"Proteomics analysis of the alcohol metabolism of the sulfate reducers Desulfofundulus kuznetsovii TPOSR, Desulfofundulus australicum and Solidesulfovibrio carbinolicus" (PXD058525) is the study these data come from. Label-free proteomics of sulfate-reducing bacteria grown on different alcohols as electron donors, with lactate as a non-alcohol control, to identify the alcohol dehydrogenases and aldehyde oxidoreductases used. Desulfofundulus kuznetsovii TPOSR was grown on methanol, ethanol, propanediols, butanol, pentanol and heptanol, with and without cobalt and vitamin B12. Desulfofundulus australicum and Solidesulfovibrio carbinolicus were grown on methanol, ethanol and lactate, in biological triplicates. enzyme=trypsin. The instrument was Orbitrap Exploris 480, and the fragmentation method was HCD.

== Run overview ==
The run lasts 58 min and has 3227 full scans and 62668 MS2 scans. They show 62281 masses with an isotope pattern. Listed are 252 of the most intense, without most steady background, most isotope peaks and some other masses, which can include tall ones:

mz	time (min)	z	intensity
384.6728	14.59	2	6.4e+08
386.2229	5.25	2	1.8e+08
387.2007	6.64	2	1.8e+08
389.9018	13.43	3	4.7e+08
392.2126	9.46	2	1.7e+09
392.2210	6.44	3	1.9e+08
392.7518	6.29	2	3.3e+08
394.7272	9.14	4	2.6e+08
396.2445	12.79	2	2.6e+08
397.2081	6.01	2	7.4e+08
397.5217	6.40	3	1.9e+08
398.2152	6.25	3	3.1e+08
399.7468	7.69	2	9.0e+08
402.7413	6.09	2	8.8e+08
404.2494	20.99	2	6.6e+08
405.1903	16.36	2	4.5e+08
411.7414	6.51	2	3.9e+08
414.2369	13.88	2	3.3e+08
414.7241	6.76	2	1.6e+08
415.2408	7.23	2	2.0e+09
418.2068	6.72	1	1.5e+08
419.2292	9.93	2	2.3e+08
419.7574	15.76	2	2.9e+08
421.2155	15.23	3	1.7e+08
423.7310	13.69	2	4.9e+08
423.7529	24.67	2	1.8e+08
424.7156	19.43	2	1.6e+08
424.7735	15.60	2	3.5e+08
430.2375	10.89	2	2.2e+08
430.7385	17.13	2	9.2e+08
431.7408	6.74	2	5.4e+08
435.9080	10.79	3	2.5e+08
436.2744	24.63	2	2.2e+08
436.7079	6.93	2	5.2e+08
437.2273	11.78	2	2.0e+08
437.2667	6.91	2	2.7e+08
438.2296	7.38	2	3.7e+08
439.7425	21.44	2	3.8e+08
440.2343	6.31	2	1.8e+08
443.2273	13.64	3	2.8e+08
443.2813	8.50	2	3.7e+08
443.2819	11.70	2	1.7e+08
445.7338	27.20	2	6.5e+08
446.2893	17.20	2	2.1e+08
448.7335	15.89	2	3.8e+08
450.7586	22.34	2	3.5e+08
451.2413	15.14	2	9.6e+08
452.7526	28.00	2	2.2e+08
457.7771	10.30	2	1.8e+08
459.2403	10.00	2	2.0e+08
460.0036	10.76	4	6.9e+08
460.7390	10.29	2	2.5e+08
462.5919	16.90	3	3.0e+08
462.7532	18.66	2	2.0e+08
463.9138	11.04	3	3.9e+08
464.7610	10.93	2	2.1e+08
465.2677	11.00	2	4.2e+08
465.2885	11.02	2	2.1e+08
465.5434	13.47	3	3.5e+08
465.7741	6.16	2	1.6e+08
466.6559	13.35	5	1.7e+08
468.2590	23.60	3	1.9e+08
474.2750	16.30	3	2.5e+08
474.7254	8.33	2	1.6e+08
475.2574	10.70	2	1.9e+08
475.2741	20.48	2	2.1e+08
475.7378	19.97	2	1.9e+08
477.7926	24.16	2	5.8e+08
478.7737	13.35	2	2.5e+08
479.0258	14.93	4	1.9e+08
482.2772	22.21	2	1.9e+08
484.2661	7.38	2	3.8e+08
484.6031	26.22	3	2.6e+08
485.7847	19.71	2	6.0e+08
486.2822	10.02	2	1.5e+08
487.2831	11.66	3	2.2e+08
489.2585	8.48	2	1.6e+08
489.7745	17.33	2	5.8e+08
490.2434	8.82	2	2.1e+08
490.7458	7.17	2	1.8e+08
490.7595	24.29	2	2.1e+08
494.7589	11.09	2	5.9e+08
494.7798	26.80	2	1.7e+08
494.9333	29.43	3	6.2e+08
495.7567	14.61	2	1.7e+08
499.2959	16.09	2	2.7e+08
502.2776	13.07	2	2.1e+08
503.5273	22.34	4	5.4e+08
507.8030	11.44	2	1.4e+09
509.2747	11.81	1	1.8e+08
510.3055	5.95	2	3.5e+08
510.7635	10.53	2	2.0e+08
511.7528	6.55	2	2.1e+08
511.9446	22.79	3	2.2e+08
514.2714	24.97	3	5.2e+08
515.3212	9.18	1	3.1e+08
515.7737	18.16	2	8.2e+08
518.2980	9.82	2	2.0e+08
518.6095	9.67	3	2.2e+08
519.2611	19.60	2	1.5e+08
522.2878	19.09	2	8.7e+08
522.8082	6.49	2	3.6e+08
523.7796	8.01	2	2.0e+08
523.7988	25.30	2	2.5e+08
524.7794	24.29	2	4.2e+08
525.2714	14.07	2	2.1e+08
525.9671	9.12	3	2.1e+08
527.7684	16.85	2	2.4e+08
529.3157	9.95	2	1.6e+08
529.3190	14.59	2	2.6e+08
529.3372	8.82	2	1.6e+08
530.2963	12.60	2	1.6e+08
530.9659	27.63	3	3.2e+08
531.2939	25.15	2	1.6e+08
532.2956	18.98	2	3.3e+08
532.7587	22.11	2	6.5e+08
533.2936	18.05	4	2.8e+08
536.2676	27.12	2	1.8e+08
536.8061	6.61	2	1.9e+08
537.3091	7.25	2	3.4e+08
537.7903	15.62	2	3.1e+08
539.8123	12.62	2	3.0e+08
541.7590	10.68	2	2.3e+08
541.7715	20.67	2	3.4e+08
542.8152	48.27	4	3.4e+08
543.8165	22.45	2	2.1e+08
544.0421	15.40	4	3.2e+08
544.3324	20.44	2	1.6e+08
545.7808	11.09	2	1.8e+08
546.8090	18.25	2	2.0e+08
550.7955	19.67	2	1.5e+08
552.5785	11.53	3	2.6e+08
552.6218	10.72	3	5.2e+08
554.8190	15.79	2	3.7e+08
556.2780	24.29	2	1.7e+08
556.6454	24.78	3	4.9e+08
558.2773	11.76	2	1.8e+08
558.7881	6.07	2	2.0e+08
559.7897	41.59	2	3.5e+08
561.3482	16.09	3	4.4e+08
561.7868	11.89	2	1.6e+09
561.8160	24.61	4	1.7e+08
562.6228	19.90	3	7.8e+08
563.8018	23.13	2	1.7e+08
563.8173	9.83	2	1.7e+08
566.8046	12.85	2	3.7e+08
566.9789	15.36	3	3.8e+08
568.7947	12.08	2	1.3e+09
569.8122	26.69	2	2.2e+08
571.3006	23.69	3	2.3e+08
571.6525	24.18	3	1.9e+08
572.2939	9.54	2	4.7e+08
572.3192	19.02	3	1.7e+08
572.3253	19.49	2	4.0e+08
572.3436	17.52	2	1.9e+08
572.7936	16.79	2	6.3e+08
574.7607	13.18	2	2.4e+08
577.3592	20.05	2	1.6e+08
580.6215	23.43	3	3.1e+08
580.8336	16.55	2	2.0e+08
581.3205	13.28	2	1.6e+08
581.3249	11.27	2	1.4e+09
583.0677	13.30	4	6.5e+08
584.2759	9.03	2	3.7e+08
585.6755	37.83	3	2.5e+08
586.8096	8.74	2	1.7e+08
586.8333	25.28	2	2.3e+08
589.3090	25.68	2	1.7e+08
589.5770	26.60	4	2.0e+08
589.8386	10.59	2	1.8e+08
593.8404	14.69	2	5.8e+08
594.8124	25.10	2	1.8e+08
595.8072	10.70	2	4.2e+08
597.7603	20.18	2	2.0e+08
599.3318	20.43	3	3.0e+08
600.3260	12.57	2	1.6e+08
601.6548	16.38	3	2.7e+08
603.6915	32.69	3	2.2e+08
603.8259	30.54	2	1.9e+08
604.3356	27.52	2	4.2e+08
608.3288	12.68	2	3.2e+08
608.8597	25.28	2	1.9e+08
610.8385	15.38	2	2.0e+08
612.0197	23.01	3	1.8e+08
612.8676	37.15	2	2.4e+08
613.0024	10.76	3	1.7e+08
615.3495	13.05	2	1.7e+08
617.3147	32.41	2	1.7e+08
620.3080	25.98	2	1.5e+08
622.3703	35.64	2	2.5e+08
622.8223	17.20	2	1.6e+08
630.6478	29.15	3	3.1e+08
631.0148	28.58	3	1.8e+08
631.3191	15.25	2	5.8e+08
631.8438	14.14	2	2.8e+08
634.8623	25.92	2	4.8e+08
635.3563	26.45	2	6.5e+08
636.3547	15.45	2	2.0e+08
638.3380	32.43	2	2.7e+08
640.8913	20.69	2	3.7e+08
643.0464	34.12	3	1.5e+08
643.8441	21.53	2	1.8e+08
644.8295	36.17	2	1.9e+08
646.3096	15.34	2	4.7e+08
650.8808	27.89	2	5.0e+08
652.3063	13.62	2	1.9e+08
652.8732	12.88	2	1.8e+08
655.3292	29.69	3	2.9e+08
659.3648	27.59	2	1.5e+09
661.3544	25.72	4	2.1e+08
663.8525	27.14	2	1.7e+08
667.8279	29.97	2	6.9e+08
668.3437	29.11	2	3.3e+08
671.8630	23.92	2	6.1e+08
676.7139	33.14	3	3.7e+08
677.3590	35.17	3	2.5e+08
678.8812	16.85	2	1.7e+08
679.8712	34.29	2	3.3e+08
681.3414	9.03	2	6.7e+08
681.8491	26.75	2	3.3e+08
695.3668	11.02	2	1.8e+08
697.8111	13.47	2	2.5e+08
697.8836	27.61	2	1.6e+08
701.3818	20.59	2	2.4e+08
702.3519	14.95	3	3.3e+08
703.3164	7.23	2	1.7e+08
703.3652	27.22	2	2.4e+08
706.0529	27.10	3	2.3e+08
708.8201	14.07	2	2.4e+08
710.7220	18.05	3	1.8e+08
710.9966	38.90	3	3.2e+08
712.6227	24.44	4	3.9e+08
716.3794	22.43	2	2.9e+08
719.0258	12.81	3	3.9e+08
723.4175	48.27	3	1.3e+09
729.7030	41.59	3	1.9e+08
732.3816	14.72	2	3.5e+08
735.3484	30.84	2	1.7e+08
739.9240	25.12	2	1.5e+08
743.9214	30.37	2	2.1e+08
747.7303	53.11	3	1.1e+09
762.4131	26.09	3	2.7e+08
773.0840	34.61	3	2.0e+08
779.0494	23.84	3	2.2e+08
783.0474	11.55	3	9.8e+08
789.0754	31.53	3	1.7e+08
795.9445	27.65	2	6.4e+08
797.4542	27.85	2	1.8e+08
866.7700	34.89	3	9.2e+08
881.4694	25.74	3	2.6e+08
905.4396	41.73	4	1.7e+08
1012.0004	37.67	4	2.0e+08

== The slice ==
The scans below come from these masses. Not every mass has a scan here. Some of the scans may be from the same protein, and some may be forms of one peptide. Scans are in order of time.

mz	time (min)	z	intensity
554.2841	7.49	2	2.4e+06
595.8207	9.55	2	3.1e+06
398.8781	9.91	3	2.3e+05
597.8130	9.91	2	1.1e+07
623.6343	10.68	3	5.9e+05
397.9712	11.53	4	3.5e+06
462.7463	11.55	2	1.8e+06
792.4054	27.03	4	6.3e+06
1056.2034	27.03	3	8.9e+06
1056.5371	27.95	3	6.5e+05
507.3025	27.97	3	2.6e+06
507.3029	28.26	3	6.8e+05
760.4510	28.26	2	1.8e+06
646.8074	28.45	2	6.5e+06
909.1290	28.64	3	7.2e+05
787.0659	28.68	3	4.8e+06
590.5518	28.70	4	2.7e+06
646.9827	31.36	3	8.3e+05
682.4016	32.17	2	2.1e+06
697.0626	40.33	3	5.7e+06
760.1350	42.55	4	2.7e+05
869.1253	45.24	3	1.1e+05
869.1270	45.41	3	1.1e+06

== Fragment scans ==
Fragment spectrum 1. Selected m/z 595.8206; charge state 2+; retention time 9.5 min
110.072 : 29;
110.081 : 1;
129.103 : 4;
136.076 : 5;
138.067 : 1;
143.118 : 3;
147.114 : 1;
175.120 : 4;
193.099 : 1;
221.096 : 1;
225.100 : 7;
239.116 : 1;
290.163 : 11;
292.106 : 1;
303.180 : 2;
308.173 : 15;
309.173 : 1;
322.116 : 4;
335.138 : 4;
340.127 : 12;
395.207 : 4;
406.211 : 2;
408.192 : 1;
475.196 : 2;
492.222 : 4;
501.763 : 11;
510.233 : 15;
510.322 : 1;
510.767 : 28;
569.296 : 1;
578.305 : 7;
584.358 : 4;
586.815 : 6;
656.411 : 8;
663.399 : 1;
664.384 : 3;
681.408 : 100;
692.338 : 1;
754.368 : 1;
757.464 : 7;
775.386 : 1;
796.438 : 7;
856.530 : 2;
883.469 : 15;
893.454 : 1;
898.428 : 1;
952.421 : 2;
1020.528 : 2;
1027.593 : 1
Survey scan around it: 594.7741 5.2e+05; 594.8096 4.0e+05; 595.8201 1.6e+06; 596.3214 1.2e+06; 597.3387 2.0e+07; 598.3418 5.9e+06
Annotated peaks: 175.12 is y1 +R | 303.18 is y2 +Q | 584.36 is y5 +PAI | 681.41 is y6 +P | 796.44 is y7 +D | 883.47 is y8 +S | 1020.53 is y9 +H | 510.77 is y9^2+ | 308.17 is b3 +GIH | 395.21 is b4 +S | 510.23 is b5 +D | 775.39 is b8 +PPA | 664.38 is y6-17 | 501.76 is y9-18^2+ | 290.16 is b3-18 | 492.22 is b5-18 | 143.12 is a2 | 586.82 is p-18^2+ | 225.10 is internal-HS | 322.12 is internal-HSD-18 | 340.13 is internal-HSD | 110.07 is Imm-H
Proposed sequence: GIHSDPPAIQR (99%)
From: Ribonuclease II (C3Y92_18770, A0A4P6HUK2, Solidesulfovibrio carbinolicus)

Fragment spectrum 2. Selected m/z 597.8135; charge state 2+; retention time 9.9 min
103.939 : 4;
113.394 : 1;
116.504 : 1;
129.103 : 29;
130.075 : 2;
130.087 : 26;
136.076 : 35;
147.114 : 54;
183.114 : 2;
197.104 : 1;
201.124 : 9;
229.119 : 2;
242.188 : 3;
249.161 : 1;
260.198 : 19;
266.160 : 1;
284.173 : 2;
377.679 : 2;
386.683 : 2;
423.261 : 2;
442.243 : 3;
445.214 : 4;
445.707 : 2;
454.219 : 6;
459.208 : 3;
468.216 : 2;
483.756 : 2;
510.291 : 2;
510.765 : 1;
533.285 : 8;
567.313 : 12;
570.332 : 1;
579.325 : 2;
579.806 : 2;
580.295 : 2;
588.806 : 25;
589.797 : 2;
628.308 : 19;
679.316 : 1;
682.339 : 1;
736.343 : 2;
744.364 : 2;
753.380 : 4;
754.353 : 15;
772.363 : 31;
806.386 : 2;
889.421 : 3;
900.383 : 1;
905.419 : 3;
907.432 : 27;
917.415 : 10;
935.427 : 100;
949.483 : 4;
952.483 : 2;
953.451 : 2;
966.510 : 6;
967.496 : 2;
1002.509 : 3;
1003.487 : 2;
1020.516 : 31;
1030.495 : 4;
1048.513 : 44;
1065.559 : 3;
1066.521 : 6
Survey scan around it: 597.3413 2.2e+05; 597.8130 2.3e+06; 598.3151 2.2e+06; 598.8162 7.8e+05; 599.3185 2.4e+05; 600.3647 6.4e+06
Annotated peaks: 147.11 is y1 +K | 260.20 is y2 +I | 423.26 is y3 +Y | 510.29 is y4 +S | 567.31 is y5 +G | 682.34 is y6 +D | 753.38 is y7 +A | 966.51 is y9 +GR | 483.76 is y9^2+ | 1065.56 is y10 +V | 533.29 is y10^2+ | 229.12 is b2 +EV | 442.24 is b4 +GR | 628.31 is b6 +AD | 772.36 is b8 +GS | 386.68 is b8^2+ | 935.43 is b9 +Y | 468.22 is b9^2+ | 1048.51 is b10 +I | 129.10 is y1-18 | 130.09 is y1-17 | 242.19 is y2-18 | 736.34 is y7-17 | 949.48 is y9-17 | 754.35 is b8-18 | 377.68 is b8-18^2+ | 917.42 is b9-18 | 459.21 is b9-18^2+ | 1030.50 is b10-18 | 201.12 is a2 | 744.36 is a8 | 907.43 is a9 | 1020.52 is a10 | 588.81 is p-18^2+ | 136.08 is Imm-Y
Proposed sequence: EVGRADGSYIK (99%)
From: Large ribosomal subunit protein uL14 (rplN, A0A4P6HMI7, Solidesulfovibrio carbinolicus)

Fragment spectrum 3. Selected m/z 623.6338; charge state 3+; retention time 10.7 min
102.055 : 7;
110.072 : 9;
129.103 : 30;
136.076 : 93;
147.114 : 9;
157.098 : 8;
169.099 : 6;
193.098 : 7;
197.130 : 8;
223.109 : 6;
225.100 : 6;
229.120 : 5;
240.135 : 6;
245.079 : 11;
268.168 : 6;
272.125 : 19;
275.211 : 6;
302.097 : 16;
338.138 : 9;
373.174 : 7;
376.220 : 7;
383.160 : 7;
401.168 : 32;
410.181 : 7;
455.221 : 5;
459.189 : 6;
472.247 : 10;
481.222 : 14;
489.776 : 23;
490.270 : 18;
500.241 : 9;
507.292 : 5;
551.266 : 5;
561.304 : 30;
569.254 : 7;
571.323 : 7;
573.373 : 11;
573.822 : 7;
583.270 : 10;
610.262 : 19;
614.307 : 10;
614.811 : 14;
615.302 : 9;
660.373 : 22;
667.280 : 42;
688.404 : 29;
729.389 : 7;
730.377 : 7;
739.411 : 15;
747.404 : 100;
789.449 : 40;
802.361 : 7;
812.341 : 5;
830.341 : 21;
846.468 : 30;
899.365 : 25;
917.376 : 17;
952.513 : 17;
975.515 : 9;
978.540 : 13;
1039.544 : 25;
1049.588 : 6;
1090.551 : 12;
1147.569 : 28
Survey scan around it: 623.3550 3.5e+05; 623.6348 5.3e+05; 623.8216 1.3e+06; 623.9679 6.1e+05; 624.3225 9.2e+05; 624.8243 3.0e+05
Annotated peaks: none
Proposed sequence: unknown
Some peaks fit a peptide that may have been co-isolated: VGDEVSVANTQK (2+, m/z 623.82): 147.11 is y1 | 157.10 is b2 | 272.13 is b3 | 376.22 is y3 | 401.17 is b4 | 747.40 is y7 | 846.47 is y8 | 975.52 is y9

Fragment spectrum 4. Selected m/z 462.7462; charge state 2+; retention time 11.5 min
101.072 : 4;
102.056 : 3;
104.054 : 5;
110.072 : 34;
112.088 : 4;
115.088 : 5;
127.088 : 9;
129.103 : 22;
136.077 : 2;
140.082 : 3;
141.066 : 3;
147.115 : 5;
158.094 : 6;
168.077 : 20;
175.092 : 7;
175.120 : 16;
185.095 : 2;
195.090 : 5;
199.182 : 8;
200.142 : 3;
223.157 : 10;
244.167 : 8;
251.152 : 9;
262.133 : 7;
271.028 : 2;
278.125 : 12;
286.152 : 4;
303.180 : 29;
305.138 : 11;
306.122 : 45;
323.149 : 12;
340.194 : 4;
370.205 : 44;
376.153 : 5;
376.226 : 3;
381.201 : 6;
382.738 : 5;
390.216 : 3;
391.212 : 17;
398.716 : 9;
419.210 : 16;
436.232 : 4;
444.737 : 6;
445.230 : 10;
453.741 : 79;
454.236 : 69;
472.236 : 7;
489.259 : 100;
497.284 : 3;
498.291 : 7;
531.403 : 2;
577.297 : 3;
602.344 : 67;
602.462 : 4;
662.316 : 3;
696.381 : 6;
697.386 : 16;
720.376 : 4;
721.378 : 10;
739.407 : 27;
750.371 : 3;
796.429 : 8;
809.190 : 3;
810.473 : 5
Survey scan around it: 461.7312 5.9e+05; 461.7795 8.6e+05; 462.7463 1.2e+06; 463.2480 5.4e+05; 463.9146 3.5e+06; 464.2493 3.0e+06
Annotated peaks: 175.12 is y1 +R | 303.18 is y3 +GA | 489.26 is y4 +W | 602.34 is y5 +L | 739.41 is y6 +H | 370.21 is y6^2+ | 796.43 is y7 +G | 398.72 is y7^2+ | 323.15 is b3 +QGH | 436.23 is b4 +L | 750.37 is b7 +WGA | 286.15 is y3-17 | 472.24 is y4-17 | 168.08 is b2-18 | 305.14 is b3-18 | 306.12 is b3-17 | 419.21 is b4-17 | 101.07 is a1 | 158.09 is a2 | 453.74 is p-18^2+ | 454.24 is p-17^2+ | 195.09 is internal-GH | 223.16 is internal-HL-28 | 251.15 is internal-HL | 110.07 is Imm-H | 112.09 is Imm-R-17
Proposed sequence: QGHLWGAR (99%)
From: PRC-barrel domain-containing protein (C3Y92_00495, A0A4P6HFT0, Solidesulfovibrio carbinolicus)

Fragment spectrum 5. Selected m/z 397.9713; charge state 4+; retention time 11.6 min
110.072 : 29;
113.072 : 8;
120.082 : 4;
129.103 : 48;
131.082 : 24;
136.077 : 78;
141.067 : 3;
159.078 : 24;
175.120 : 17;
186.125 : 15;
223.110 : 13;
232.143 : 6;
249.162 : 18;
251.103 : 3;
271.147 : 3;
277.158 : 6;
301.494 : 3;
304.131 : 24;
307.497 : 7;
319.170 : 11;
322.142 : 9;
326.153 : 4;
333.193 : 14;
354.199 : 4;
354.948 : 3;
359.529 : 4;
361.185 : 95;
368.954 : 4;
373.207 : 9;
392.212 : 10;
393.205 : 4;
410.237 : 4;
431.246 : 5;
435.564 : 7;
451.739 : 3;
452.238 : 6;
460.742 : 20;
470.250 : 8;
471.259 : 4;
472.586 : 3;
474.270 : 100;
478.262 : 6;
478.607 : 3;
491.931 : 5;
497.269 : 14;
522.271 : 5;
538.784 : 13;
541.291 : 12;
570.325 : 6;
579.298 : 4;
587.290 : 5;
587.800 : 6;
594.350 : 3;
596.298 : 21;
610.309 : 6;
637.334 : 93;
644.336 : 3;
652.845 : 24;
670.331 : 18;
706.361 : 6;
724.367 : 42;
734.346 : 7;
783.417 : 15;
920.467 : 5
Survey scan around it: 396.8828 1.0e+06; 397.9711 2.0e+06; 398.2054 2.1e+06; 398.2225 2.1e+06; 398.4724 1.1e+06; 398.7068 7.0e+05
Annotated peaks: 175.12 is y1 +R | 232.14 is y2 +G | 333.19 is y3 +T | 470.25 is y4 +H | 541.29 is y5 +A | 271.15 is y5^2+ | 670.33 is y6 +E | 783.42 is y7 +L | 392.21 is y7^2+ | 920.47 is y8 +H | 460.74 is y8^2+ | 307.50 is y8^3+ | 538.78 is y10^2+ +GV | 359.53 is y10^3+ | 596.30 is y11^2+ +D | 652.85 is y12^2+ +L | 435.56 is y12^3+ | 478.26 is y13^3+ +K | 497.27 is y14^3+ +G | 373.21 is y14^4+ | 570.33 is b6 | 452.24 is y4-18 | 451.74 is y8-18^2+ | 587.29 is y11-18^2+ | 644.34 is y12-17^2+ | 277.16 is b6-17^2+ | 129.10 is a2 | 110.07 is Imm-H
Proposed sequence: VGKLDGVHLEAHTGR (99%)
From: PRC-barrel domain-containing protein (C3Y92_00495, A0A4P6HFT0, Solidesulfovibrio carbinolicus)
Looks chimeric with: ASYLGER (2+, m/z 398.21): 159.08 is b2 | 322.14 is b3 | 361.19 is y3 | 474.27 is y4 | 637.33 is y5 | 724.37 is y6

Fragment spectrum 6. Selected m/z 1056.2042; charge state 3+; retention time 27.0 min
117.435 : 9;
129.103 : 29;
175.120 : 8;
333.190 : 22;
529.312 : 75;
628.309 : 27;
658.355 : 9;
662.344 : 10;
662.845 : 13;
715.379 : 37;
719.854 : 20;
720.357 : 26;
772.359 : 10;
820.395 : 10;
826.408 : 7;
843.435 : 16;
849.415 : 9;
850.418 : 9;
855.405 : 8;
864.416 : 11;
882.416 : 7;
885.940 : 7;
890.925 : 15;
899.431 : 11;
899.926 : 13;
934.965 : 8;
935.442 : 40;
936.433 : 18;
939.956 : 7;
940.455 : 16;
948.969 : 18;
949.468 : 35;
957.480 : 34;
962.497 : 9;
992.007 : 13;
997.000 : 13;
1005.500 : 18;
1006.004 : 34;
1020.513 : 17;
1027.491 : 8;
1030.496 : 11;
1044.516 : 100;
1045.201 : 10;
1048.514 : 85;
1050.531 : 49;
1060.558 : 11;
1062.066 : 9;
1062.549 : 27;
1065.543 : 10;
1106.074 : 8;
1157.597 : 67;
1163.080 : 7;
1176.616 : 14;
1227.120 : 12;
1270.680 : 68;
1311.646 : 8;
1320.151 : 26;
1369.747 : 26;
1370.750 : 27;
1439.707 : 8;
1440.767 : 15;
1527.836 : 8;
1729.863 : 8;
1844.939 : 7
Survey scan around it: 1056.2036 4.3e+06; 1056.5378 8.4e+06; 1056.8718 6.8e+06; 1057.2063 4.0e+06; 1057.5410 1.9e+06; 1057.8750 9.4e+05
Relative to scan 2, the neutral mass is about 1971.98 Da heavier. Shared peaks include that scan's b6, b8 and b10.
Annotated peaks: 175.12 is y1 +R | 333.19 is y3 +GT | 529.31 is y5 +PV | 658.36 is y6 +E | 715.38 is y7 +G | 843.44 is y8 +Q | 957.48 is y9 +N | 1044.52 is y10 +S | 1157.60 is y11 +L | 1270.68 is y12 +L | 1369.75 is y13 +V | 1527.84 is y15 +SA | 628.31 is b6 | 772.36 is b8 +GS | 1048.51 is b10 +YI | 1176.62 is b11 +K | 662.34 is b12^2+ +F | 719.85 is b13^2+ +D | 820.40 is b15^2+ +SN | 899.43 is b17^2+ +SA | 948.97 is b18^2+ +V | 1005.50 is b19^2+ +L | 826.41 is y8-17 | 940.46 is y9-17 | 1027.49 is y10-17 | 1030.50 is b10-18 | 855.41 is b16-17^2+ | 890.93 is b17-17^2+ | 939.96 is b18-18^2+ | 997.00 is b19-17^2+ | 1020.51 is a10 | 1050.53 is p-17^3+ | 662.85 is b12^2+ isotope | 720.36 is b13^2+ isotope | 899.93 is b17^2+ isotope | 949.47 is b18^2+ isotope | 1006.00 is b19^2+ isotope | 1370.75 is y13 isotope
Proposed sequence: EVGRADGSYIKFDSNSAVLLSNQGEPVGTR (99%)
From: Large ribosomal subunit protein uL14 (rplN, A0A4P6HMI7, Solidesulfovibrio carbinolicus)

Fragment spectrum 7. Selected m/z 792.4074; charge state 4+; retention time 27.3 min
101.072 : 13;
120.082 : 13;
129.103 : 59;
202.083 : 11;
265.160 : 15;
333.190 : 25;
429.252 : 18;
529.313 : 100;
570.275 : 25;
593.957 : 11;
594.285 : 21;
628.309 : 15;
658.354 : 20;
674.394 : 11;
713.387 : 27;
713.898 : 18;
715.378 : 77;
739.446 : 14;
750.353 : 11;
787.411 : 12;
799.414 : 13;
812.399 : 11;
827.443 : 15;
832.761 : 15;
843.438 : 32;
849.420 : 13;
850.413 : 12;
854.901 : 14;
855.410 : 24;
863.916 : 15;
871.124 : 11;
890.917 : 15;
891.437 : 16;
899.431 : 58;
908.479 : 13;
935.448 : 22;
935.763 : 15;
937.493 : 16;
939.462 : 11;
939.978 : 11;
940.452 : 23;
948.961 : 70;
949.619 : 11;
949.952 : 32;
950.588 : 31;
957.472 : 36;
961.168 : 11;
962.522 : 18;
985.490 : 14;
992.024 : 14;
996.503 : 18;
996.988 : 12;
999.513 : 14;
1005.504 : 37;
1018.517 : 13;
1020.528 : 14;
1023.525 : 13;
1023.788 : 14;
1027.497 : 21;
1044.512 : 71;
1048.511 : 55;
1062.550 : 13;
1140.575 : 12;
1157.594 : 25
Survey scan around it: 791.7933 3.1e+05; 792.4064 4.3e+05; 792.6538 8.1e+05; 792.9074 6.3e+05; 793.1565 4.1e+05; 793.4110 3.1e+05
Same neutral mass as scan 6, in a different charge state and at about the same time. Recurring here: scan 6's y3, y5, y6, y7, y8, y9, y10 and y11.
Annotated peaks: 333.19 is y3 +GTR | 529.31 is y5 +PV | 265.16 is y5^2+ | 658.35 is y6 +E | 715.38 is y7 +G | 843.44 is y8 +Q | 957.47 is y9 +N | 1044.51 is y10 +S | 1157.59 is y11 +L | 961.17 is y27^3+ | 628.31 is b6 | 1048.51 is b10 | 863.92 is b16^2+ | 899.43 is b17^2+ +A | 948.96 is b18^2+ +V | 1005.50 is b19^2+ +L | 939.46 is y9-18 | 940.45 is y9-17 | 1027.50 is y10-17 | 1140.58 is y11-17 | 854.90 is b16-18^2+ | 890.92 is b17-17^2+ | 996.50 is b19-18^2+ | 996.99 is b19-17^2+ | 202.08 is internal-SN | 101.07 is Imm-Q | 120.08 is Imm-F | 855.41 is b16-18^2+ isotope
Proposed sequence: EVGRADGSYIKFDSNSAVLLSNQGEPVGTR (90%)
From: Large ribosomal subunit protein uL14 (rplN, A0A4P6HMI7, Solidesulfovibrio carbinolicus)

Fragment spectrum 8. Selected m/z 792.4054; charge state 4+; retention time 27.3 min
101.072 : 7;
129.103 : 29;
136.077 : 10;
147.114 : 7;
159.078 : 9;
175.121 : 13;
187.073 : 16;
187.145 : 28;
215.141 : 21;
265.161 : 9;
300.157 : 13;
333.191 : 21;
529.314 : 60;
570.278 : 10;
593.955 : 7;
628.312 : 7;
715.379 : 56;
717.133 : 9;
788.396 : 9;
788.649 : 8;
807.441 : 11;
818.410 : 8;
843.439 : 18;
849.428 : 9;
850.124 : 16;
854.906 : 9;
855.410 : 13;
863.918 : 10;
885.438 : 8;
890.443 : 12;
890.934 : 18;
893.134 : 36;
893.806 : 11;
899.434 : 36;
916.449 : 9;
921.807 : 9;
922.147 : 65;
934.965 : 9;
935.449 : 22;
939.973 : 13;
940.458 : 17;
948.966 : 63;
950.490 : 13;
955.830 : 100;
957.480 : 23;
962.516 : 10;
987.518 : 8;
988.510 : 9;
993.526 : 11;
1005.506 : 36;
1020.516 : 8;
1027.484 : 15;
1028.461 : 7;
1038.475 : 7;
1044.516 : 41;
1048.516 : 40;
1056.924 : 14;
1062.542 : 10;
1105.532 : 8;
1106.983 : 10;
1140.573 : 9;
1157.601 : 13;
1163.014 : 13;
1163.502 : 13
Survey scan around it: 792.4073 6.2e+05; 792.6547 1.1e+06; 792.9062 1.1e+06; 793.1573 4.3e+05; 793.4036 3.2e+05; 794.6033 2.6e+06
Same neutral mass as scan 6, in a different charge state and at about the same time. Recurring here: that scan's y1, y3, y5, y7, y8, y9, y10 and y11.
Annotated peaks: 175.12 is y1 +R | 333.19 is y3 +GT | 529.31 is y5 +PV | 265.16 is y5^2+ | 715.38 is y7 +GE | 843.44 is y8 +Q | 957.48 is y9 +N | 1044.52 is y10 +S | 1157.60 is y11 +L | 628.31 is b6 | 1048.52 is b10 | 863.92 is b16^2+ | 899.43 is b17^2+ +A | 948.97 is b18^2+ +V | 1005.51 is b19^2+ +L | 940.46 is y9-17 | 1027.48 is y10-17 | 1140.57 is y11-17 | 854.91 is b16-18^2+ | 1020.52 is a10 | 159.08 is internal-SA | 187.07 is internal-AD | 101.07 is Imm-Q | 136.08 is Imm-Y | 855.41 is b16-18^2+ isotope
Proposed sequence: EVGRADGSYIKFDSNSAVLLSNQGEPVGTR (90%)
From: Large ribosomal subunit protein uL14 (rplN, A0A4P6HMI7, Solidesulfovibrio carbinolicus)

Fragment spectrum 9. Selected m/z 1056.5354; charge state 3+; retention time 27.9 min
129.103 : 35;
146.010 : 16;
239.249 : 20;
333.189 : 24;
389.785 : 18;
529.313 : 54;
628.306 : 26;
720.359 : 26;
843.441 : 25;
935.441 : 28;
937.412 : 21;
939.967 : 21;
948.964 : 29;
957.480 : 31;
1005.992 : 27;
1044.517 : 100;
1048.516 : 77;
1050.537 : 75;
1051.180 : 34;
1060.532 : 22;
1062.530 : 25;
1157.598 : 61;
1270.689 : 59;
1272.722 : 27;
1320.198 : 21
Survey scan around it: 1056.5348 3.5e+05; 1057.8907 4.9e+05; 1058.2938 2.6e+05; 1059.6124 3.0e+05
Annotated peaks: 333.19 is y3 +GTR | 529.31 is y5 +PV | 843.44 is y8 +QGE | 957.48 is y9 +N | 1044.52 is y10 +S | 1157.60 is y11 +L | 1270.69 is y12 +L | 1060.53 is y20^2+ | 628.31 is b6 | 935.44 is b9 +GSY | 1048.52 is b10 +I | 1005.99 is b19^2+ | 1062.53 is b20^2+ +L | 1050.54 is p-18^3+
Proposed sequence: EVGRADGSYIKFDSN(deam)SAVLLSNQGEPVGTR (45%) / EVGRADGSYIKFDSNSAVLLSNQGEPVGTR at M+1 (30%) / none of these (25%)
From: Large ribosomal subunit protein uL14 (rplN, A0A4P6HMI7, Solidesulfovibrio carbinolicus), if the peptide is right

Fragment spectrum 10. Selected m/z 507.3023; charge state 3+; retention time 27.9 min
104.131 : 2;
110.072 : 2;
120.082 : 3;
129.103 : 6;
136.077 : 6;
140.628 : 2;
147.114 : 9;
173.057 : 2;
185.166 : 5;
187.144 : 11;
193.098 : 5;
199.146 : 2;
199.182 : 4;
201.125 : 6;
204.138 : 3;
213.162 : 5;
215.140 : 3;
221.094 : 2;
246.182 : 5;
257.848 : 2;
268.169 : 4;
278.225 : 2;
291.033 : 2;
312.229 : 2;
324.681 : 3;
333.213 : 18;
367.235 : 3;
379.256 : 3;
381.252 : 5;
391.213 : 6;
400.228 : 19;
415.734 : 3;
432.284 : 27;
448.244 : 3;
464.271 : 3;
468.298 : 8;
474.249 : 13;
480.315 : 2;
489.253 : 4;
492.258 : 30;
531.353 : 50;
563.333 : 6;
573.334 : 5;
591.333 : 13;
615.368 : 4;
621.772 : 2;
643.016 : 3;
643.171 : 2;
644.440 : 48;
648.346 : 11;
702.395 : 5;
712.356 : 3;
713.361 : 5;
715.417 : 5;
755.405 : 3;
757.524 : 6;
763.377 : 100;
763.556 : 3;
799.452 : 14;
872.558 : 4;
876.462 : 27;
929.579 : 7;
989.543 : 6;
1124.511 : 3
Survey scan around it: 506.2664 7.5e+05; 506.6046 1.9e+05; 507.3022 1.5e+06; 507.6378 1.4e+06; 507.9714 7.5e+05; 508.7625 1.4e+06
Annotated peaks: 147.11 is y1 +K | 246.18 is y2 +V | 333.21 is y3 +S | 432.28 is y4 +V | 531.35 is y5 +V | 644.44 is y6 +I | 757.52 is y7 +I | 379.26 is y7^2+ | 872.56 is y8 +D | 929.58 is y9 +G | 391.21 is b3 +RYA | 492.26 is b4 +T | 591.33 is b5 +V | 648.35 is b6 +G | 324.68 is b6^2+ | 763.38 is b7 +D | 876.46 is b8 +I | 989.54 is b9 +I | 129.10 is y1-18 | 474.25 is b4-18 | 563.33 is a5 | 173.06 is internal-GD | 185.17 is internal-IV-28 | 199.15 is internal-VV | 201.13 is internal-TV | 213.16 is internal-IV | 312.23 is internal-IVV | 136.08 is Imm-Y
Proposed sequence: RYATVGDIIVVSVK (99%)
From: Large ribosomal subunit protein uL14 (rplN, A0A4P6HMI7, Solidesulfovibrio carbinolicus)

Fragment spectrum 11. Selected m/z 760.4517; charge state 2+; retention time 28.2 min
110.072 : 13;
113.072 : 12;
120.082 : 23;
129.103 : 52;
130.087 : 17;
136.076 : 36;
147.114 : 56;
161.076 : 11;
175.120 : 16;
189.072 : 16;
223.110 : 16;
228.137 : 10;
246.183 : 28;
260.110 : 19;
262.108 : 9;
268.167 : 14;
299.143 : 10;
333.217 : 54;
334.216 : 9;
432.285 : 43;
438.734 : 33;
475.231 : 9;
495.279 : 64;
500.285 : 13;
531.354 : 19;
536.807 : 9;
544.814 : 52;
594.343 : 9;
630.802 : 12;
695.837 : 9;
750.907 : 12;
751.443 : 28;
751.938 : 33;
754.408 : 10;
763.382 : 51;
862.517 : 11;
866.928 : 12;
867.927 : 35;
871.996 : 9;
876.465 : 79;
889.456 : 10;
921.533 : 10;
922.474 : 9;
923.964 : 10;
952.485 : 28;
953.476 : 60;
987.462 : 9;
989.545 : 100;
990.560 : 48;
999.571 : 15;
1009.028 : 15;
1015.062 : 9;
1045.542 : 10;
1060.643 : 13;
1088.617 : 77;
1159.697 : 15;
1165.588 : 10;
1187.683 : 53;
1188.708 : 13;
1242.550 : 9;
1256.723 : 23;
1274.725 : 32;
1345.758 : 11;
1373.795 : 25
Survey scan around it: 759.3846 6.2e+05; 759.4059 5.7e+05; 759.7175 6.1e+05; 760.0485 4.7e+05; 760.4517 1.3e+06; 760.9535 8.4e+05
Same neutral mass as scan 10, in a different charge state and at about the same time. Shared peaks include scan 10's b7, b8, b9, y1, y2, y3, y4 and y5.
Annotated peaks: 147.11 is y1 +K | 246.18 is y2 +V | 333.22 is y3 +S | 432.29 is y4 +V | 531.35 is y5 +V | 763.38 is b7 | 876.47 is b8 +I | 438.73 is b8^2+ | 989.55 is b9 +I | 495.28 is b9^2+ | 1088.62 is b10 +V | 544.81 is b10^2+ | 1187.68 is b11 +V | 594.34 is b11^2+ | 1274.73 is b12 +S | 1373.80 is b13 +V | 129.10 is y1-18 | 130.09 is y1-17 | 475.23 is b4-17 | 1256.72 is b12-18 | 1159.70 is a11 | 751.44 is p-18^2+ | 751.94 is p-17^2+ | 136.08 is Imm-Y
Proposed sequence: RYATVGDIIVVSVK (99%)
From: Large ribosomal subunit protein uL14 (rplN, A0A4P6HMI7, Solidesulfovibrio carbinolicus)

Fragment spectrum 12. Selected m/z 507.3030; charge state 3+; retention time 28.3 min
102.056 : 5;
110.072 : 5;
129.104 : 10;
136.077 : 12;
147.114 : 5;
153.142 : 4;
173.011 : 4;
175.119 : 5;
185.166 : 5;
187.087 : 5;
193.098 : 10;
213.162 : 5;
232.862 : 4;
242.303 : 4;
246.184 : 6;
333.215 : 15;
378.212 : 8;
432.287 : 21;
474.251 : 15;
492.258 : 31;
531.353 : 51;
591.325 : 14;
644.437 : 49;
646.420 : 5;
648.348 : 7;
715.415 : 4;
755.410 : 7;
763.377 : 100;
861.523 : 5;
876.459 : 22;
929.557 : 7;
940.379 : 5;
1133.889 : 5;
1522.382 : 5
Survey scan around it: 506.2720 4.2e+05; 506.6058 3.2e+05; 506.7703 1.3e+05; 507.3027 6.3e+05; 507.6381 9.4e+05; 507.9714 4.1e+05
Same neutral mass as scan 11, at another charge and at about the same time. Recurring here: that scan's b7, b8, y1, y2, y3, y4 and y5.
Annotated peaks: 147.11 is y1 +K | 246.18 is y2 +V | 333.22 is y3 +S | 432.29 is y4 +V | 531.35 is y5 +V | 644.44 is y6 +I | 929.56 is y9 +GDI | 492.26 is b4 | 591.33 is b5 +V | 648.35 is b6 +G | 763.38 is b7 +D | 876.46 is b8 +I | 129.10 is y1-18 | 474.25 is b4-18 | 185.17 is internal-IV-28 | 213.16 is internal-IV | 136.08 is Imm-Y
Proposed sequence: RYATVGDIIVVSVK (99%)
From: Large ribosomal subunit protein uL14 (rplN, A0A4P6HMI7, Solidesulfovibrio carbinolicus)

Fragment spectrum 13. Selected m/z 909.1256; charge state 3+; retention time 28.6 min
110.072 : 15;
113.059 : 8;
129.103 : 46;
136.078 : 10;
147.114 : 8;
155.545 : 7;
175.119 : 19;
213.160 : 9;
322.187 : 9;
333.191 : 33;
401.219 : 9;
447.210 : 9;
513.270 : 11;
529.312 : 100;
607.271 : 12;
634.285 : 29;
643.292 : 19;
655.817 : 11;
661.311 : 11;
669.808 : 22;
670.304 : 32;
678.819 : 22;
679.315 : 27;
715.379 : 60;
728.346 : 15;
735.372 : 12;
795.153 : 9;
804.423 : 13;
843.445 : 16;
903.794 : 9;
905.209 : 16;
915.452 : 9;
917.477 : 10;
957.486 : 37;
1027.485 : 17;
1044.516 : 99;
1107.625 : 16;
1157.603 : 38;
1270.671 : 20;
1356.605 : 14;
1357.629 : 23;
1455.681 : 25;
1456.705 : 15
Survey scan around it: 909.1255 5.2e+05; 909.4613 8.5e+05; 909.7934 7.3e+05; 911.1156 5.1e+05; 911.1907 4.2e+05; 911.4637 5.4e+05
Compared with scan 6, the neutral mass is about 441.24 Da lighter. Recurring here: that scan's y3, y5, y7, y8, y9, y10, y11 and y12. Shifted by that mass, divided by the ion's charge: that scan's b10 to 607.27 (b6 here), b11 to 735.37 (b7 here), b17^2+ to 678.82 (b13^2+ here), b18^2+ to 728.35 (b14^2+ here).
Annotated peaks: 175.12 is y1 +R | 333.19 is y3 +GT | 529.31 is y5 +PV | 715.38 is y7 +GE | 843.45 is y8 +Q | 957.49 is y9 +N | 1044.52 is y10 +S | 1157.60 is y11 +L | 1270.67 is y12 +L | 607.27 is b6 | 735.37 is b7 +K | 643.29 is b12^2+ | 1356.61 is b13 +A | 678.82 is b13^2+ | 1455.68 is b14 +V | 728.35 is b14^2+ | 1027.49 is y10-17 | 634.29 is b12-18^2+ | 669.81 is b13-18^2+ | 670.30 is b13-17^2+ | 213.16 is internal-VL | 136.08 is Imm-Y | 679.32 is b13^2+ isotope
Proposed sequence: ADGSYIKFDSNSAVLLSNQGEPVGTR (99%)
From: Large ribosomal subunit protein uL14 (rplN, A0A4P6HMI7, Solidesulfovibrio carbinolicus)

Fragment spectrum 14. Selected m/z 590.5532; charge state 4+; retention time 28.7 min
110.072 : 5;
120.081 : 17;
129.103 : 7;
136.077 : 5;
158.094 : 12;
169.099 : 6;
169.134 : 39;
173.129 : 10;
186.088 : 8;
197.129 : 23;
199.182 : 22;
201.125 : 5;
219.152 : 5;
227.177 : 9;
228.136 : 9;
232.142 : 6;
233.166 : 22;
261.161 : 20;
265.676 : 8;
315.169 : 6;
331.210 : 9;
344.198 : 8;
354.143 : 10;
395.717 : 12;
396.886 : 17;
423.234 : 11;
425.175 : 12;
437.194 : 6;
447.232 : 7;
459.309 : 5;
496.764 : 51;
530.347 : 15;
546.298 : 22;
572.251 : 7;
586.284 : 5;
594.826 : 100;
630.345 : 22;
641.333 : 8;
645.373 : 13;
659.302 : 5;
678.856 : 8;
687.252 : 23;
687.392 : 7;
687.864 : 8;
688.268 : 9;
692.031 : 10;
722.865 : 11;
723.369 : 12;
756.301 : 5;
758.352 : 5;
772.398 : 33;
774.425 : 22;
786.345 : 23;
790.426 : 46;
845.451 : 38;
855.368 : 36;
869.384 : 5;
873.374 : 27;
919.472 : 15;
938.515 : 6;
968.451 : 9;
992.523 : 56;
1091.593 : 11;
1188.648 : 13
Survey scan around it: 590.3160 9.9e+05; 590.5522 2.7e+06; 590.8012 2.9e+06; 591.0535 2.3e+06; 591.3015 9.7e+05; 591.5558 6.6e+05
Annotated peaks: 232.14 is y2 +GR | 331.21 is y3 +V | 459.31 is y4 +K | 530.35 is y5 +A | 265.68 is y5^2+ | 645.37 is y6 +D | 774.43 is y7 +E | 845.45 is y8 +A | 423.23 is y8^2+ | 992.52 is y9 +F | 496.76 is y9^2+ | 1091.59 is y10 +V | 546.30 is y10^2+ | 1188.65 is y11 +P | 594.83 is y11^2+ | 396.89 is y11^3+ | 630.35 is y12^2+ +A | 354.14 is b3 +SEH | 425.18 is b4 +A | 572.25 is b5 +F | 786.35 is b7 +DV | 873.37 is b8 +S | 437.19 is b8^2+ | 586.28 is b11^2+ +LNA | 158.09 is y1-17 | 678.86 is y13-17^2+ | 855.37 is b8-18 | 968.45 is b9-18 | 758.35 is a7 | 169.10 is internal-AP | 169.13 is internal-PV-28 | 173.13 is internal-SL-28 | 186.09 is internal-NA | 197.13 is internal-PV | 201.13 is internal-SL | 228.14 is internal-LN | 315.17 is internal-SLN | 344.20 is internal-PVF | 110.07 is Imm-H | 120.08 is Imm-F
Proposed sequence: SEHAFDVSLNAPVFAEDAKVGR (99%)
From: PRC-barrel domain-containing protein (C3Y92_00495, A0A4P6HFT0, Solidesulfovibrio carbinolicus)

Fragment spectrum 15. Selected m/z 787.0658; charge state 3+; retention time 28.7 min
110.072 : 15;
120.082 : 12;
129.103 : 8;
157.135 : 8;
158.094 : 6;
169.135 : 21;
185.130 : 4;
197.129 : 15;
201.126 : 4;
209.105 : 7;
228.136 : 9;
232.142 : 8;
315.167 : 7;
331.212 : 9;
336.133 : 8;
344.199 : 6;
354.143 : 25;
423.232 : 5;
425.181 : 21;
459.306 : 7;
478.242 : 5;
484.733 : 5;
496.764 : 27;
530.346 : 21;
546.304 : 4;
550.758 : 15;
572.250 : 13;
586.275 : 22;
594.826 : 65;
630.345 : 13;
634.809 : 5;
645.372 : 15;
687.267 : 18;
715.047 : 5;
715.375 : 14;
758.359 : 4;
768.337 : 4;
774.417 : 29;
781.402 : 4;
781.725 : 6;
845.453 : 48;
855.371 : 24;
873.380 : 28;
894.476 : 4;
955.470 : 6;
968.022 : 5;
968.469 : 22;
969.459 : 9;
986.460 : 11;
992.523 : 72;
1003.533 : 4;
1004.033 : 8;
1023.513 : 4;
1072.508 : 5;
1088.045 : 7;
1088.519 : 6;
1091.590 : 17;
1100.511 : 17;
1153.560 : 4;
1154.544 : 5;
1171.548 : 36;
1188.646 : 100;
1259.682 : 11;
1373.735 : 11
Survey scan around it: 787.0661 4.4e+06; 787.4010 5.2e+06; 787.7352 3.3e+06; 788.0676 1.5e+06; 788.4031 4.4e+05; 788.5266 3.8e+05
Same neutral mass as scan 14, at another charge and at about the same time. Shared peaks include scan 14's y8^2+, y9, y9^2+, y10, y10^2+, y11, y11^2+ and y12^2+.
Annotated peaks: 232.14 is y2 +GR | 331.21 is y3 +V | 459.31 is y4 +K | 530.35 is y5 +A | 645.37 is y6 +D | 774.42 is y7 +E | 845.45 is y8 +A | 423.23 is y8^2+ | 992.52 is y9 +F | 496.76 is y9^2+ | 1091.59 is y10 +V | 546.30 is y10^2+ | 1188.65 is y11 +P | 594.83 is y11^2+ | 1259.68 is y12 +A | 630.35 is y12^2+ | 1373.74 is y13 +N | 894.48 is y17^2+ | 1003.53 is y19^2+ +AF | 354.14 is b3 +SEH | 425.18 is b4 +A | 572.25 is b5 +F | 873.38 is b8 +DVS | 986.46 is b9 +L | 1100.51 is b10 +N | 550.76 is b10^2+ | 1171.55 is b11 +A | 586.28 is b11^2+ | 634.81 is b12^2+ +P | 158.09 is y1-17 | 336.13 is b3-18 | 768.34 is b7-18 | 855.37 is b8-18 | 484.73 is b9-18^2+ | 1072.51 is a10 | 169.14 is internal-PV-28 | 197.13 is internal-PV | 201.13 is internal-SL | 209.11 is internal-HA | 228.14 is internal-LN | 315.17 is internal-SLN | 344.20 is internal-PVF | 110.07 is Imm-H | 120.08 is Imm-F | 1004.03 is y19^2+ isotope
Proposed sequence: SEHAFDVSLNAPVFAEDAKVGR (99%)
From: PRC-barrel domain-containing protein (C3Y92_00495, A0A4P6HFT0, Solidesulfovibrio carbinolicus)

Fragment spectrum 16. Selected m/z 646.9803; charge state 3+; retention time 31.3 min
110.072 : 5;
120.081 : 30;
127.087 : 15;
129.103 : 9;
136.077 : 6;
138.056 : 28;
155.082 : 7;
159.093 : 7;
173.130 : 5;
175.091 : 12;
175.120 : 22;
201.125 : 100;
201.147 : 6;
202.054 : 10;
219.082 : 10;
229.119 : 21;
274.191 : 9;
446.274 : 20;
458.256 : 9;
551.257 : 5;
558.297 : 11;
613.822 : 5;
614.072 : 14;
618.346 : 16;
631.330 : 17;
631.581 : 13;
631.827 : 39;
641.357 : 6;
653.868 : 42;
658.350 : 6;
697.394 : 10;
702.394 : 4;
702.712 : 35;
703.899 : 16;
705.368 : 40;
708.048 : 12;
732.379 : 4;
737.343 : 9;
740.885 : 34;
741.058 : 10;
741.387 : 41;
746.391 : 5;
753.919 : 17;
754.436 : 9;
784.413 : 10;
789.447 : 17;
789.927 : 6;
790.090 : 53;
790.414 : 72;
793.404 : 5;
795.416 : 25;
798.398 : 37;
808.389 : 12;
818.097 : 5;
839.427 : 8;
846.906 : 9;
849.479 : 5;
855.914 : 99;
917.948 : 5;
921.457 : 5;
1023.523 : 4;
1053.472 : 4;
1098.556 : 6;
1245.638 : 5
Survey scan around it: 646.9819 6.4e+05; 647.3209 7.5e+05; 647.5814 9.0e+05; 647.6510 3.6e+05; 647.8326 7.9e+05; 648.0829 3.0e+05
Annotated peaks: 175.12 is y1 +R | 446.27 is y4 +GTI | 658.35 is y6 +PD | 458.26 is y8^2+ +TR | 558.30 is y10^2+ +AE | 631.83 is y11^2+ +F | 705.37 is y12^2+ +F | 740.89 is y13^2+ +A | 798.40 is y14^2+ +D | 855.91 is y15^2+ +D | 229.12 is b2 +DI | 1098.56 is y10-17 | 1245.64 is y11-17 | 846.91 is y15-18^2+ | 201.13 is a2 | 120.08 is Imm-F | 741.39 is y13^2+ isotope
Proposed sequence: DIDDAFFAETRPDGTIR (99%)
From: Ribonuclease II (C3Y92_18770, A0A4P6HUK2, Solidesulfovibrio carbinolicus)

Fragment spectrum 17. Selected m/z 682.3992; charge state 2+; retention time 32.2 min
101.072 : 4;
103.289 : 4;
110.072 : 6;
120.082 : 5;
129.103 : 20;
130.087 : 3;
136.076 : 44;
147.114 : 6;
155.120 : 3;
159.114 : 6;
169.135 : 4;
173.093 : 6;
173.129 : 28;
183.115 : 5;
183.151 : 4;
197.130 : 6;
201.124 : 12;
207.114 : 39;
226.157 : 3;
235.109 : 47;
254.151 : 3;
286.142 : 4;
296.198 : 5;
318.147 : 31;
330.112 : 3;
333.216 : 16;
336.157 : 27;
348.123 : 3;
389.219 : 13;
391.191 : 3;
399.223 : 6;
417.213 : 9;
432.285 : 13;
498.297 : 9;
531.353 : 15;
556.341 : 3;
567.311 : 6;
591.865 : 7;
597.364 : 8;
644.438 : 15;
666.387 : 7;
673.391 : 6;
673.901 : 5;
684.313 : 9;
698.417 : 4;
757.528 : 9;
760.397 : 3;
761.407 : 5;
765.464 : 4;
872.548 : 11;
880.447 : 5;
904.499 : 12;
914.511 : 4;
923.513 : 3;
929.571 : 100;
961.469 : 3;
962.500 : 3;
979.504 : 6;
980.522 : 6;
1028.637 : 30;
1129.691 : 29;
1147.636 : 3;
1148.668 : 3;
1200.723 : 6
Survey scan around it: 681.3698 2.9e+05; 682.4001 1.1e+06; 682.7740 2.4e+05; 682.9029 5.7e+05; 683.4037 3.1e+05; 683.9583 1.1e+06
Compared with scan 10, the neutral mass is about 156.10 Da lighter. Recurring here: that scan's y1, y3, y4, y5, y6, y7, y8 and y9. Moved by the same mass: scan 10's b3 to 235.11 (b2 here), b4 to 336.16 (b3 here).
Annotated peaks: 147.11 is y1 +K | 333.22 is y3 +SV | 432.29 is y4 +V | 531.35 is y5 +V | 644.44 is y6 +I | 757.53 is y7 +I | 872.55 is y8 +D | 929.57 is y9 +G | 1028.64 is y10 +V | 1129.69 is y11 +T | 1200.72 is y12 +A | 235.11 is b2 +YA | 336.16 is b3 +T | 129.10 is y1-18 | 130.09 is y1-17 | 556.34 is y11-18^2+ | 591.87 is y12-18^2+ | 318.15 is b3-18 | 417.21 is b4-18 | 914.51 is b9-18 | 207.11 is a2 | 673.39 is p-18^2+ | 173.09 is internal-AT | 173.13 is internal-TV-28 | 183.12 is internal-TV-18 | 201.12 is internal-TV | 286.14 is internal-GDI | 399.22 is internal-GDII | 136.08 is Imm-Y
Proposed sequence: YATVGDIIVVSVK (99%)
From: Large ribosomal subunit protein uL14 (rplN, A0A4P6HMI7, Solidesulfovibrio carbinolicus)

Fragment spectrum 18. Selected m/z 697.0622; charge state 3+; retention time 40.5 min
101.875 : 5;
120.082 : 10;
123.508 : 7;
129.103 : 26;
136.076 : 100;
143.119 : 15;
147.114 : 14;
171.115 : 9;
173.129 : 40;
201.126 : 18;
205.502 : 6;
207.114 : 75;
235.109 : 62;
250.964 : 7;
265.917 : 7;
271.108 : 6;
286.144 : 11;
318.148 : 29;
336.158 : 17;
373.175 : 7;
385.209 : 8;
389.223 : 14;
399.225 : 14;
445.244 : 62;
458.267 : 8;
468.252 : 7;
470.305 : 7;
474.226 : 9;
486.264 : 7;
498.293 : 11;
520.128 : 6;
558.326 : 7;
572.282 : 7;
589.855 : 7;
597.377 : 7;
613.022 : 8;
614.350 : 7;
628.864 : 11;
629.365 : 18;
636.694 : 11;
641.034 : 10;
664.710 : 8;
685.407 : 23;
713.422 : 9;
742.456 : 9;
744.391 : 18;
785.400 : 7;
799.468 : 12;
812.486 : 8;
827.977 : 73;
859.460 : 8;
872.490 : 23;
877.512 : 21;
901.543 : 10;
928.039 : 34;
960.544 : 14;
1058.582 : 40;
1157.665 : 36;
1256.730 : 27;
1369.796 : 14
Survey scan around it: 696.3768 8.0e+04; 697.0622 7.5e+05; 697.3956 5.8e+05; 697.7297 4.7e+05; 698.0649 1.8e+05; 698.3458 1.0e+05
Compared with scan 17, this peptide measures about 725.38 Da heavier. Shared peaks include scan 17's b2, b3 and y1. Moved by the same mass: that scan's y3 to 1058.58 (y10 here), y4 to 1157.67 (y11 here), y5 to 1256.73 (y12 here).
Annotated peaks: 147.11 is y1 +K | 445.24 is y4 +PNS | 558.33 is y5 +L | 629.37 is y6 +A | 744.39 is y7 +D | 872.49 is y8 +K | 1058.58 is y10 +SV | 1157.67 is y11 +V | 1256.73 is y12 +V | 628.86 is y12^2+ | 685.41 is y13^2+ +I | 799.47 is y15^2+ +DI | 827.98 is y16^2+ +G | 877.51 is y17^2+ +V | 928.04 is y18^2+ +T | 235.11 is b2 +YA | 336.16 is b3 +T | 129.10 is y1-18 | 318.15 is b3-18 | 207.11 is a2 | 173.13 is internal-TV-28 | 201.13 is internal-TV | 286.14 is internal-GDI | 373.18 is internal-TVGD | 385.21 is internal-VGDI | 399.23 is internal-GDII | 136.08 is Imm-Y
Proposed sequence: YATVGDIIVVSVKDALPNSK (99%)
From: Large ribosomal subunit protein uL14 (rplN, A0A4P6HMI7, Solidesulfovibrio carbinolicus)

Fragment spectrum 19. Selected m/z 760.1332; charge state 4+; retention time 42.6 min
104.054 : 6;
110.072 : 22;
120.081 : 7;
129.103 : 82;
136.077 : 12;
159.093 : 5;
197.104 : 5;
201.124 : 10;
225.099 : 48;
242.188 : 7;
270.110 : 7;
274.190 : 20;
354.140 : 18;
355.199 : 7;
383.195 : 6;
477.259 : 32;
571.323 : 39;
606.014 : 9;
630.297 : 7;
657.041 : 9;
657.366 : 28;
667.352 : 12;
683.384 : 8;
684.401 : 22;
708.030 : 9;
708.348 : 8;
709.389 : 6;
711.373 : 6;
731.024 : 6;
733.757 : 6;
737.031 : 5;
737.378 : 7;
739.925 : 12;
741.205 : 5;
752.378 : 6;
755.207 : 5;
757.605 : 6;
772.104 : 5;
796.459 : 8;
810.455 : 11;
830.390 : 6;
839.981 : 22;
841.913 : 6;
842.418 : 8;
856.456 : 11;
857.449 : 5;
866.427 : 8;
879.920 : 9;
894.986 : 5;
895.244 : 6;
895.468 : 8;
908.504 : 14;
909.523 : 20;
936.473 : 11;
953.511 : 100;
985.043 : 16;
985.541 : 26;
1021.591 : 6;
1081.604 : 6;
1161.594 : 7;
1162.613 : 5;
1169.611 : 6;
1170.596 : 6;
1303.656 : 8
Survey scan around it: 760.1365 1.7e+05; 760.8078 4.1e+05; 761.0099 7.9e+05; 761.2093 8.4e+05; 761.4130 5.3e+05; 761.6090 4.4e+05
Annotated peaks: 709.39 is y6 | 355.20 is y6^2+ | 667.35 is y12^2+ | 841.91 is y15^2+ +DFS | 842.42 is y22^3+ | 810.46 is b8 | 909.52 is b9 +V | 1169.61 is b11 +ME | 129.10 is y1-18 | 104.05 is Imm-M | 120.08 is Imm-F | 159.09 is Imm-W
Proposed sequence: AGEVRPSLVMEWDFSPEGEIVGFAMRK (90%)
From: Ribonuclease II (C3Y92_18770, A0A4P6HUK2, Solidesulfovibrio carbinolicus)

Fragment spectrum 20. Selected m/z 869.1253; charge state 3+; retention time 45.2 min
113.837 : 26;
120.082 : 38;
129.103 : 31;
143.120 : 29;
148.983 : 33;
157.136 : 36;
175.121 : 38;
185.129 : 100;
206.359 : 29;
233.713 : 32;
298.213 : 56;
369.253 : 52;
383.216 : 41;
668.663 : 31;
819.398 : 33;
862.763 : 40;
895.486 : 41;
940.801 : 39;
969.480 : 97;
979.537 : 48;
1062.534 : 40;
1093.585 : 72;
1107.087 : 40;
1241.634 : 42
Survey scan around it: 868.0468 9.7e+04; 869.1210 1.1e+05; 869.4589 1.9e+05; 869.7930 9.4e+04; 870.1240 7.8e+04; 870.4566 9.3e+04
Annotated peaks: 175.12 is y1 +R | 383.22 is y3 +AH | 979.54 is y9 | 1093.59 is y11 +GG | 969.48 is y18^2+ | 1062.53 is y20^2+ +AD | 185.13 is b2 +LA | 298.21 is b3 +L | 369.25 is b4 +A | 157.14 is a2 | 120.08 is Imm-F
Proposed sequence: LALALADPALDWDFGGPLDTAVAHR (90%)
From: Ribonuclease II (C3Y92_18770, A0A4P6HUK2, Solidesulfovibrio carbinolicus)

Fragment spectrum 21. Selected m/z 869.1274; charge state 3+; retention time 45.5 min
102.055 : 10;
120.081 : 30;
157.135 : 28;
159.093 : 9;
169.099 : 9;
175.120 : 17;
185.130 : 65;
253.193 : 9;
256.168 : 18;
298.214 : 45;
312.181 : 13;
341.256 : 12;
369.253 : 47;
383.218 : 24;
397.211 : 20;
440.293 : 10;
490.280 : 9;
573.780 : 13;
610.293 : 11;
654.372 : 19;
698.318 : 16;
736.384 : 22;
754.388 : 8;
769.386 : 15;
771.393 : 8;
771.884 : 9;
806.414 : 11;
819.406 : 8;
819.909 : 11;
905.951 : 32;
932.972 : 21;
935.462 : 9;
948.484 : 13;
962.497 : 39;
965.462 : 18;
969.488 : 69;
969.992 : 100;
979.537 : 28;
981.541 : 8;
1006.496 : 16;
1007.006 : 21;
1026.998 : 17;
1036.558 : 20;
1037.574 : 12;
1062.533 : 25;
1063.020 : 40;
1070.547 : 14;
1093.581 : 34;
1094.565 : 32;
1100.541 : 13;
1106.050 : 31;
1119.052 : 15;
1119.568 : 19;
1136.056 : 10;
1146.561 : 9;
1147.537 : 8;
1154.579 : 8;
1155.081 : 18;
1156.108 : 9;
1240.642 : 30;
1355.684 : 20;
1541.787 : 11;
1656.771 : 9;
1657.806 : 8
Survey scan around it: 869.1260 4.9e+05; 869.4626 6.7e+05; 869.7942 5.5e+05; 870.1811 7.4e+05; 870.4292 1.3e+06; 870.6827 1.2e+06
Same precursor as scan 20 and at about the same time. The peaks in common include scan 20's b3, b4, y1, y3, y9, y11, y18^2+ and y20^2+.
Annotated peaks: 175.12 is y1 +R | 312.18 is y2 +H | 383.22 is y3 +A | 654.37 is y6 +TAV | 769.39 is y7 +D | 979.54 is y9 +PL | 490.28 is y9^2+ | 1036.56 is y10 +G | 1093.58 is y11 +G | 1240.64 is y12 +F | 1355.68 is y13 +D | 771.39 is y14^2+ +W | 1656.77 is y15 +D | 969.49 is y18^2+ +PAL | 1027.00 is y19^2+ +D | 1062.53 is y20^2+ +A | 1119.05 is y21^2+ +L | 1154.58 is y22^2+ +A | 185.13 is b2 +LA | 298.21 is b3 +L | 369.25 is b4 +A | 962.50 is y9-17 | 157.14 is a2 | 341.26 is a4 | 169.10 is internal-PA | 256.17 is internal-ALA | 397.21 is internal-LADP | 698.32 is internal-PALDWD | 120.08 is Imm-F | 159.09 is Imm-W | 969.99 is y18^2+ isotope | 1155.08 is y22^2+ isotope
Proposed sequence: LALALADPALDWDFGGPLDTAVAHR (99%)
From: Ribonuclease II (C3Y92_18770, A0A4P6HUK2, Solidesulfovibrio carbinolicus)

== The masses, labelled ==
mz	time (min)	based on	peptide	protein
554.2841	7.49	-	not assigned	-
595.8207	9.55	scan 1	GIHSDPPAIQR	Ribonuclease II (A0A4P6HUK2)
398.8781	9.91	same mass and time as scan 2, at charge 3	EVGRADGSYIK	rplN
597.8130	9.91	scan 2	EVGRADGSYIK	rplN
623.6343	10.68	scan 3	not assigned	-
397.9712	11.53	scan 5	VGKLDGVHLEAHTGR	PRC-barrel domain-containing protein (A0A4P6HFT0)
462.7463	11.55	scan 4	QGHLWGAR	PRC-barrel domain-containing protein (A0A4P6HFT0)
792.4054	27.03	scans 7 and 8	EVGRADGSYIKFDSNSAVLLSNQGEPVGTR	rplN
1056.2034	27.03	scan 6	EVGRADGSYIKFDSNSAVLLSNQGEPVGTR	rplN
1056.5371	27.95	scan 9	EVGRADGSYIKFDSN(deam)SAVLLSNQGEPVGTR (only a guess)	rplN, if the peptide is right
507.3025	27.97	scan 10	RYATVGDIIVVSVK	rplN
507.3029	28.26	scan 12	RYATVGDIIVVSVK	rplN
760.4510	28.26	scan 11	RYATVGDIIVVSVK	rplN
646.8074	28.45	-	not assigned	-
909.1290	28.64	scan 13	ADGSYIKFDSNSAVLLSNQGEPVGTR	rplN
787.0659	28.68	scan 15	SEHAFDVSLNAPVFAEDAKVGR	PRC-barrel domain-containing protein (A0A4P6HFT0)
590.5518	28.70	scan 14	SEHAFDVSLNAPVFAEDAKVGR	PRC-barrel domain-containing protein (A0A4P6HFT0)
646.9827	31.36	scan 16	DIDDAFFAETRPDGTIR	Ribonuclease II (A0A4P6HUK2)
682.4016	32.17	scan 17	YATVGDIIVVSVK	rplN
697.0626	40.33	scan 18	YATVGDIIVVSVKDALPNSK	rplN
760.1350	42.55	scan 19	AGEVRPSLVMEWDFSPEGEIVGFAMRK	Ribonuclease II (A0A4P6HUK2)
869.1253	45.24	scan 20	LALALADPALDWDFGGPLDTAVAHR	Ribonuclease II (A0A4P6HUK2)
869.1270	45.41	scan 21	LALALADPALDWDFGGPLDTAVAHR	Ribonuclease II (A0A4P6HUK2)

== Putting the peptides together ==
- Scans 1, 16, 19, 20 and 21: 4 peptides of Ribonuclease II (C3Y92_18770, A0A4P6HUK2, Solidesulfovibrio carbinolicus). These scans cover residues 303-344, 371-397 and 516-526 of its 700 residues.
- Scans 2, 6, 7, 8, 10, 11, 12, 13, 17 and 18: 6 peptides of Large ribosomal subunit protein uL14 (rplN, A0A4P6HMI7, Solidesulfovibrio carbinolicus). These scans cover residues 31-51 and 68-97 of its 122 residues. Scan 9 may belong here too.
- Scans 4, 5, 14 and 15: 3 peptides of PRC-barrel domain-containing protein (C3Y92_00495, A0A4P6HFT0, Solidesulfovibrio carbinolicus). These scans cover residues 2-23, 137-151 and 159-166 of its 198 residues.